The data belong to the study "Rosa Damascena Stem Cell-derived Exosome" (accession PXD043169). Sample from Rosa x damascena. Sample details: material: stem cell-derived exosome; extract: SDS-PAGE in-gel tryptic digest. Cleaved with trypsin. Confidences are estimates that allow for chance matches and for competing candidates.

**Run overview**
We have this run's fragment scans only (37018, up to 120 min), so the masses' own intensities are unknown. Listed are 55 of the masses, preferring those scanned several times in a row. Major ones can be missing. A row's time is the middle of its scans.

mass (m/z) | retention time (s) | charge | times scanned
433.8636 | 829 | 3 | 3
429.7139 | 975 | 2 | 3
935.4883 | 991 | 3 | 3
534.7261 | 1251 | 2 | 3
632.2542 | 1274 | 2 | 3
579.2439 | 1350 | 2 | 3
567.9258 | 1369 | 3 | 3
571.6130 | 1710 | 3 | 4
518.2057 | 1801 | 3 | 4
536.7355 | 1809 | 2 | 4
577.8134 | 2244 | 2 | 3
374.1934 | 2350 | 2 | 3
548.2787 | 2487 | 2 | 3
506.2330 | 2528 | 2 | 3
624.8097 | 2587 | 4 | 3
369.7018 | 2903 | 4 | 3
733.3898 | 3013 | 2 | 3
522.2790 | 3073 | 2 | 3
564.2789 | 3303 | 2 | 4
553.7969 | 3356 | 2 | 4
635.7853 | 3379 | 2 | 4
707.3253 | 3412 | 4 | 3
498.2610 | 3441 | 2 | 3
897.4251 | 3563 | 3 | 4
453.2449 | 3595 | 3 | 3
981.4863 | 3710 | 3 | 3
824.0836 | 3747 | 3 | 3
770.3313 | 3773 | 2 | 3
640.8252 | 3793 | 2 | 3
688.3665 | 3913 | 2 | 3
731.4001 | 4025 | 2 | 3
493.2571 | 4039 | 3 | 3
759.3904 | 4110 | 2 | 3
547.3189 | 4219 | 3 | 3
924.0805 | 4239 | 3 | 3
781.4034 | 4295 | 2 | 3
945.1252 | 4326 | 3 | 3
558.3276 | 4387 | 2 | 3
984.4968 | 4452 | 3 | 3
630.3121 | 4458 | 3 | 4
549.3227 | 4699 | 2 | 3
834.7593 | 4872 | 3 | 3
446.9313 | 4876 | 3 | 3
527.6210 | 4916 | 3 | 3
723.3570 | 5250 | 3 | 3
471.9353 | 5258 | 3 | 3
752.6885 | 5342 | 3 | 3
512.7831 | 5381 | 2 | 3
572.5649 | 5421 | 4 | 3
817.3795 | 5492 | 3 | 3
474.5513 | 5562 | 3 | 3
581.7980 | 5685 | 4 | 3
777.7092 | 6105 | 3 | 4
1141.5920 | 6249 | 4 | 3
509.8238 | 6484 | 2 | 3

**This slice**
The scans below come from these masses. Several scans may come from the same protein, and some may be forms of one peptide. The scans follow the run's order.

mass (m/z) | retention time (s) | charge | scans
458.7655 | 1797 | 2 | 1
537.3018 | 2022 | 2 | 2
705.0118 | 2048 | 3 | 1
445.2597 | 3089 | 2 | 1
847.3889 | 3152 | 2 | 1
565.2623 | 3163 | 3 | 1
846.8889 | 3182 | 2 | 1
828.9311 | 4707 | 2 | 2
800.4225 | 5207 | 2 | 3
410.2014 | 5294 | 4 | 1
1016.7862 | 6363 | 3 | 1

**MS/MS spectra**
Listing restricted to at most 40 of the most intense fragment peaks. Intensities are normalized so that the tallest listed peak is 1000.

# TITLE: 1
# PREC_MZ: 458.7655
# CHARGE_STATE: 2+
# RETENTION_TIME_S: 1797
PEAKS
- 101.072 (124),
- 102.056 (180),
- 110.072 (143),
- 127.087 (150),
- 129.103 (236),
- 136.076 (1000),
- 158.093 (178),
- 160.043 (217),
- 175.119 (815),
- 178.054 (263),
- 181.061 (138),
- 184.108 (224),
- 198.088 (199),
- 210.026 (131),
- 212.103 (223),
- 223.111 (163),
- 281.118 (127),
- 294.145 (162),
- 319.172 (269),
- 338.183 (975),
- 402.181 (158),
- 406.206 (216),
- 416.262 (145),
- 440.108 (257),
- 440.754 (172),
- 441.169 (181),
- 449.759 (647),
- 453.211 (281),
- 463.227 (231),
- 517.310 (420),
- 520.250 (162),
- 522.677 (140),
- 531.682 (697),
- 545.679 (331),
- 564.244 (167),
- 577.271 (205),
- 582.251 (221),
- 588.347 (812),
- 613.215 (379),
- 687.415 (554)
ID: QTVATQLR
Estimated probability: 0.99
Alternatives: none close
Source protein: Putative bifunctional inhibitor/plant lipid transfer protein/seed storage helical (RchiOBHm_Chr7g0202051, A0A2P6P849, Rosa chinensis)
What each peak is:
101.072 a1
158.093 y1-NH3
175.119 y1
212.103 b2-H2O
416.262 y3
449.759 precursor-H2O++
517.310 y4
588.347 y5
687.415 y6

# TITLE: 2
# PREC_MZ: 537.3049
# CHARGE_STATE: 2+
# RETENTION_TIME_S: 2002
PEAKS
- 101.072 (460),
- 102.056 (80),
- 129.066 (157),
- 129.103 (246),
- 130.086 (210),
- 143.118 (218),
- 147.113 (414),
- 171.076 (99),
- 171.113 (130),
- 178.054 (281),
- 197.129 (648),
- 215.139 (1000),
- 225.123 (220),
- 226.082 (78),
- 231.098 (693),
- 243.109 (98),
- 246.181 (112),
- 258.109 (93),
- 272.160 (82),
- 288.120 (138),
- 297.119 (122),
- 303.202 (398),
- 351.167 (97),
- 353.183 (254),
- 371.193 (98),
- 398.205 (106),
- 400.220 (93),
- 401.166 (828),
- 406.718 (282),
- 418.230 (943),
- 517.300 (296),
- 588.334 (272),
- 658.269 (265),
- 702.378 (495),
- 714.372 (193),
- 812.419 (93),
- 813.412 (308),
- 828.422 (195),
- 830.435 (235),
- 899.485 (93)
ID: unidentified

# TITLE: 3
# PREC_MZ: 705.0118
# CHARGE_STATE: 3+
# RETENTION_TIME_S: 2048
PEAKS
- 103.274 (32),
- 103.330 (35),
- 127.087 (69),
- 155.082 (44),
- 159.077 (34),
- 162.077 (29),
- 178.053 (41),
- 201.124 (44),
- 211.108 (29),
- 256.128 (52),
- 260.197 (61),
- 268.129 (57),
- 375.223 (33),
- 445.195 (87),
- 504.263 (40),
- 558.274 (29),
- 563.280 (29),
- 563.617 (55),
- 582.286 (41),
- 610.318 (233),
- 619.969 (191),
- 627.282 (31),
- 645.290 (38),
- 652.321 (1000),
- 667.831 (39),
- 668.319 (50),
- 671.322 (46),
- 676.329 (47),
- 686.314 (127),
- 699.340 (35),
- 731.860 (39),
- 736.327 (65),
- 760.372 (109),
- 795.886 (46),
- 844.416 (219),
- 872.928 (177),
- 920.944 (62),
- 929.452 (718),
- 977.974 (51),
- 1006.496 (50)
ID: no reliable match

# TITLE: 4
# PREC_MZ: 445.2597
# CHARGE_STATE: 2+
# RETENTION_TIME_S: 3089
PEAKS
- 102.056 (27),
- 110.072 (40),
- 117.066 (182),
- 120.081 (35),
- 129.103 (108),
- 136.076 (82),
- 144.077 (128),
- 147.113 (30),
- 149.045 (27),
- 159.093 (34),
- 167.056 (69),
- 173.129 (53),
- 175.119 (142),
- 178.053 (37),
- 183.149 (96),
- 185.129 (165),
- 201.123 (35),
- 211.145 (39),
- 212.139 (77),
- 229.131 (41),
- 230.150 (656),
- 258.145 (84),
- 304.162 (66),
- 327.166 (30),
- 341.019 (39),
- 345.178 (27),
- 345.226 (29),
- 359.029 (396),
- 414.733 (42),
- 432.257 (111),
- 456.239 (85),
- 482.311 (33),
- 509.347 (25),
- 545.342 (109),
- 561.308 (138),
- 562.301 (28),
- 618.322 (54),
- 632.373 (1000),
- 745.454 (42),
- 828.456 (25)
ID: unidentified

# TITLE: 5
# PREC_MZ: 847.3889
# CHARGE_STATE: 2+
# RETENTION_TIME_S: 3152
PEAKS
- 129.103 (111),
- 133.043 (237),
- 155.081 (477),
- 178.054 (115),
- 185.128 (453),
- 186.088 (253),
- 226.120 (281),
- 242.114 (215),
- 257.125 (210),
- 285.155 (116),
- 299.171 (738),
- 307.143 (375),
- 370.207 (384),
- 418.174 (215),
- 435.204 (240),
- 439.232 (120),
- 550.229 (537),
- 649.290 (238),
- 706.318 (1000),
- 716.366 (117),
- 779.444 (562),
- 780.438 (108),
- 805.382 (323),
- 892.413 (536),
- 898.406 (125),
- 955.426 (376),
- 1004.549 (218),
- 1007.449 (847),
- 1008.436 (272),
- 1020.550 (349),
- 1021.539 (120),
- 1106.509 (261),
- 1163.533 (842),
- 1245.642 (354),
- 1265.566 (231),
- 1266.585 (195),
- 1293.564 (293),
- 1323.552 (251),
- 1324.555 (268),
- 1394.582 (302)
ID: IANAC[+57.0215]GVDSVGVDQC[+57.0215]K via the M+1 peak
Estimated probability: 0.99
Alternatives: none close
Source protein: Putative bifunctional inhibitor/plant lipid transfer protein/seed storage helical (RchiOBHm_Chr7g0202051, A0A2P6P849, Rosa chinensis)
What each peak is:
129.103 y1-H2O
133.043 immonium C(cam)
185.128 b2
186.088 int. AN
257.125 int. ANA
299.171 b3
307.143 y2
370.207 b4
418.174 y3-NH3
435.204 y3
550.229 y4
649.290 y5
706.318 y6
805.382 y7
892.413 y8
1007.449 y9
1106.509 y10
1163.533 y11
1323.552 y12
1324.555 y12 isotope
1394.582 y13

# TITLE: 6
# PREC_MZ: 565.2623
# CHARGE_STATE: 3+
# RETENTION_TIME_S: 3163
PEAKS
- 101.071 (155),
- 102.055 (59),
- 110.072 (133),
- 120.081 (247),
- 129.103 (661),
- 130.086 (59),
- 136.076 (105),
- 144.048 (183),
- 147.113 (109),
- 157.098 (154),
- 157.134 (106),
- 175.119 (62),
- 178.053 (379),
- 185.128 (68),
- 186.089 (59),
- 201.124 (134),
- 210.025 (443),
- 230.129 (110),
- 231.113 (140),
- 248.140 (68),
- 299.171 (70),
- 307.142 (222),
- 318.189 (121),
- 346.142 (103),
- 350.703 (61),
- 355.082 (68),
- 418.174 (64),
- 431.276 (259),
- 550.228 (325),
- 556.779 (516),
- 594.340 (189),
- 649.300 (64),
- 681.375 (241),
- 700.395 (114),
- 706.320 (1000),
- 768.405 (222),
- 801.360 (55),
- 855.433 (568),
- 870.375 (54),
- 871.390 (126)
ID: IANAC[+57.0215]GVDSVGVDQC[+57.0215]K via the M+1 peak
Estimated probability: 0.99
Alternatives: none close
Source protein: Putative bifunctional inhibitor/plant lipid transfer protein/seed storage helical (RchiOBHm_Chr7g0202051, A0A2P6P849, Rosa chinensis)
What each peak is:
101.071 immonium Q
129.103 y1-H2O
130.086 y1-NH3
147.113 y1
157.134 a2
185.128 b2
299.171 b3
307.142 y2
418.174 y3-NH3
550.228 y4
649.300 y5
706.320 y6
801.360 b8
870.375 b9-H2O

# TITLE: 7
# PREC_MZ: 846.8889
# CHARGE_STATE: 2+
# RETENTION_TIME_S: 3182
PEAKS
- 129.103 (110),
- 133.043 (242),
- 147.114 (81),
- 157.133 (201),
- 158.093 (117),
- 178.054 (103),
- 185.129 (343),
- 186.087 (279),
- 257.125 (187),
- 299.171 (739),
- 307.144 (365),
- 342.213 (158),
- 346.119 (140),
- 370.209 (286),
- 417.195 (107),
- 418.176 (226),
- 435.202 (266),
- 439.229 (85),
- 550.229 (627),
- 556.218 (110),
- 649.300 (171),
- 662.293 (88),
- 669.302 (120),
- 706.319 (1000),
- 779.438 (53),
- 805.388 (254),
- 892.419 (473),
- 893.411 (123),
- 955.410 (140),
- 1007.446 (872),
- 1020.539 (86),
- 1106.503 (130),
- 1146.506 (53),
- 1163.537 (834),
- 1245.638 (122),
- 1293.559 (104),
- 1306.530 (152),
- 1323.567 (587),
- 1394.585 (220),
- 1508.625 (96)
ID: IANAC[+57.0215]GVDSVGVDQC[+57.0215]K
Estimated probability: 0.99
Alternatives: none close
Source protein: Putative bifunctional inhibitor/plant lipid transfer protein/seed storage helical (RchiOBHm_Chr7g0202051, A0A2P6P849, Rosa chinensis)
What each peak is:
129.103 y1-H2O
133.043 immonium C(cam)
147.114 y1
157.133 a2
158.093 int. AN-CO
185.129 b2
186.087 int. AN
257.125 int. ANA
299.171 b3
307.144 y2
342.213 a4
346.119 int. NAC[+57.0215]
370.209 b4
417.195 y3-H2O
418.176 y3-NH3
435.202 y3
550.229 y4
649.300 y5
662.293 y12++
669.302 b7-NH3
706.319 y6
805.388 y7
892.419 y8
1007.446 y9
1146.506 y11-NH3
1163.537 y11
1306.530 y12-NH3
1323.567 y12

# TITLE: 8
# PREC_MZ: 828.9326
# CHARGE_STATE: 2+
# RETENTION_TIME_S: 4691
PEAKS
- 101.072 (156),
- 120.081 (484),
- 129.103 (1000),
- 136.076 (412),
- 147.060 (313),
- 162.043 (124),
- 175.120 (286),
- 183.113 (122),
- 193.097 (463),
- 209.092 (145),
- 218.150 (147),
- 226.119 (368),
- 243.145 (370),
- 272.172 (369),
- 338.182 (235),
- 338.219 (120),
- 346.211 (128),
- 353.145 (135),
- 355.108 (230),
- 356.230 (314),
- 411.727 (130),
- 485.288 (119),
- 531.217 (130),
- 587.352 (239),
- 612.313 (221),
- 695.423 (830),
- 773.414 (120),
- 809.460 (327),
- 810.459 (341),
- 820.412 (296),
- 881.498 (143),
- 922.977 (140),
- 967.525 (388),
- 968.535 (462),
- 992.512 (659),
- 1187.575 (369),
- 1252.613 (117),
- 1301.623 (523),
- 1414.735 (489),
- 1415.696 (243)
ID: NKLND[+57.0215]LEDALQQAK
Estimated probability: 0.35
Alternatives: NKLNDLE[+57.0215]DALQQAK [0.35]; something unlisted [0.30]
The peaks do not settle the modification site.
What each peak is, taking the likeliest candidate:
101.072 immonium Q
129.103 y1-H2O
218.150 y2
226.119 b2-NH3
243.145 b2
338.219 b3-H2O
346.211 y3
356.230 b3
587.352 y5
773.414 y7
820.412 precursor-NH3++
1187.575 y10
1301.623 y11
1414.735 y12

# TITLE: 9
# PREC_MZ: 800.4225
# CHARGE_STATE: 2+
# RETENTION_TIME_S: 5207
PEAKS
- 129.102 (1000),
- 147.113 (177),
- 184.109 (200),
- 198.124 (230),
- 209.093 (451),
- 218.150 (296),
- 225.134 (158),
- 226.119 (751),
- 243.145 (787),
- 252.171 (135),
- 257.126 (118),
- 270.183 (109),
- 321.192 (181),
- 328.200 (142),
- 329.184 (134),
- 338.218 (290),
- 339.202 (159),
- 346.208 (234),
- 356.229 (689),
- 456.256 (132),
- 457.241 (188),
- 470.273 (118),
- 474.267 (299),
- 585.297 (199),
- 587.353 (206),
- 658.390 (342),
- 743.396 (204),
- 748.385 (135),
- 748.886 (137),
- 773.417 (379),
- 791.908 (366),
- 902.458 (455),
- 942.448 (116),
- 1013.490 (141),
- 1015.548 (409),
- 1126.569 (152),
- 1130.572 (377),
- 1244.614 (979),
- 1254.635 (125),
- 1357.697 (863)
ID: NKLNDLEDALQQAK
Estimated probability: 0.99
Alternatives: none close
What each peak is:
129.102 y1-H2O
147.113 y1
218.150 y2
225.134 b2-H2O
226.119 b2-NH3
243.145 b2
257.126 int. QQ
328.200 y3-H2O
329.184 y3-NH3
338.218 b3-H2O
339.202 b3-NH3
346.208 y3
356.229 b3
456.256 y4-H2O
457.241 y4-NH3
470.273 b4
474.267 y4
585.297 b5
587.353 y5
658.390 y6
743.396 y13++
773.417 y7
791.908 precursor-NH3++
902.458 y8
942.448 b8
1013.490 b9
1015.548 y9
1126.569 b10
1130.572 y10
1244.614 y11
1254.635 b11
1357.697 y12

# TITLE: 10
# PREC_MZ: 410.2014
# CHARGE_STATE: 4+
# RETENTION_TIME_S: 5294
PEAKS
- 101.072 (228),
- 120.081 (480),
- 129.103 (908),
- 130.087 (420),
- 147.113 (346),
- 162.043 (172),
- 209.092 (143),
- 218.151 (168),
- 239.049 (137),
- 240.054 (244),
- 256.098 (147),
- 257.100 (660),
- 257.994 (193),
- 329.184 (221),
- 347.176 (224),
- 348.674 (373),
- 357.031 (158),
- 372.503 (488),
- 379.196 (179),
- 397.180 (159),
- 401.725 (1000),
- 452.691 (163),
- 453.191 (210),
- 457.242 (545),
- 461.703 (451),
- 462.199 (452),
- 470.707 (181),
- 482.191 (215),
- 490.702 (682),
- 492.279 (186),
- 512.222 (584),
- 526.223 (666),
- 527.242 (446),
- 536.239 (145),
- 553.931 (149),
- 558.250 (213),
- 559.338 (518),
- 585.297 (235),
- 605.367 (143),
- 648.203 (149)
ID: NKLNDLEDALQQAK plus a calcium ion in place of two protons (+37.947 Da), site not determined
Estimated probability: 0.40
Alternatives: something unlisted [0.60]
What each peak is:
101.072 immonium Q
129.103 y1-H2O
130.087 y1-NH3
147.113 y1
218.151 y2
329.184 y3-NH3
457.242 y4-NH3
461.703 y8-H2O++
462.199 y8-NH3++
470.707 y8++
482.191 b8-NH3++
490.702 b8++
526.223 b9++
527.242 y9++
585.297 b5

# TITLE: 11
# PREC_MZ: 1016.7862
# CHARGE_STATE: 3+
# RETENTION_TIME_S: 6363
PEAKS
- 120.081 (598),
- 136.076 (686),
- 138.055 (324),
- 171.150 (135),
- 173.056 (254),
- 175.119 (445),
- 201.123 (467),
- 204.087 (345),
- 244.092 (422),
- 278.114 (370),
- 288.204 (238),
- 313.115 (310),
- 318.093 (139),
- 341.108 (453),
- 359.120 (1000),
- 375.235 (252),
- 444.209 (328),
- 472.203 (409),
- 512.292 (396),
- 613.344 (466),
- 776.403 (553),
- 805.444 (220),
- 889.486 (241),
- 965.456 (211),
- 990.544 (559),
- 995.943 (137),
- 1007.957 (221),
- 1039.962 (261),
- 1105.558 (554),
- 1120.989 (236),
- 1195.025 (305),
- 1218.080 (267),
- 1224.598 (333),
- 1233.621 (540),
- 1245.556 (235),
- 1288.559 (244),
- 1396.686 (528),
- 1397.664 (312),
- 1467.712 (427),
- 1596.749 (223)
ID: N[+0.9840]GADLSTFYSC[+57.0215]SFEAYQDTLYTHSLR via the M+1 peak
Estimated probability: 0.90
Alternatives: none close
Source protein: Pectinesterase (RchiOBHm_Chr6g0294321, A0A2P6PWW8, Rosa chinensis)
What each peak is:
120.081 immonium F
136.076 immonium Y
173.056 b2
175.119 y1
201.123 int. LS
244.092 b3
288.204 y2
341.108 b4-H2O
359.120 b4
375.235 y3
444.209 a5
472.203 b5
512.292 y4
613.344 y5
776.403 y6
889.486 y7
990.544 y8
995.943 y16++
1105.558 y9
1120.989 y18++
1233.621 y10
1288.559 y21++
1396.686 y11
1467.712 y12
1596.749 y13

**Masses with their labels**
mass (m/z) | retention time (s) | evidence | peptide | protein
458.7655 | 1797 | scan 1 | QTVATQLR | Putative bifunctional inhibitor/plant lipid transfer protein/seed storage helical (A0A2P6P849)
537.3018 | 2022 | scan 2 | unknown | -
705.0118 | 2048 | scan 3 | unknown | -
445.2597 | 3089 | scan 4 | unknown | -
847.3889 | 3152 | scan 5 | IANAC[+57.0215]GVDSVGVDQC[+57.0215]K via the M+1 peak | Putative bifunctional inhibitor/plant lipid transfer protein/seed storage helical (A0A2P6P849)
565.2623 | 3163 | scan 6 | IANAC[+57.0215]GVDSVGVDQC[+57.0215]K via the M+1 peak | Putative bifunctional inhibitor/plant lipid transfer protein/seed storage helical (A0A2P6P849)
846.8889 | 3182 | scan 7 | IANAC[+57.0215]GVDSVGVDQC[+57.0215]K | Putative bifunctional inhibitor/plant lipid transfer protein/seed storage helical (A0A2P6P849)
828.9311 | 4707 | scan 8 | NKLND[+57.0215]LEDALQQAK (only a guess) | -
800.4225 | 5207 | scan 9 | NKLNDLEDALQQAK | -
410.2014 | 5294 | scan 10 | NKLNDLEDALQQAK + a calcium ion in place of two protons (+37.947 Da) (site open) (only a guess) | -
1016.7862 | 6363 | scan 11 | N[+0.9840]GADLSTFYSC[+57.0215]SFEAYQDTLYTHSLR via the M+1 peak | Pectinesterase (A0A2P6PWW8)

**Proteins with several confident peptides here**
- Scans 1, 5, 6 and 7: 2 peptides of Putative bifunctional inhibitor/plant lipid transfer protein/seed storage helical (RchiOBHm_Chr7g0202051, A0A2P6P849, Rosa chinensis). These scans cover residues 57-64 and 89-104 of its 148 residues.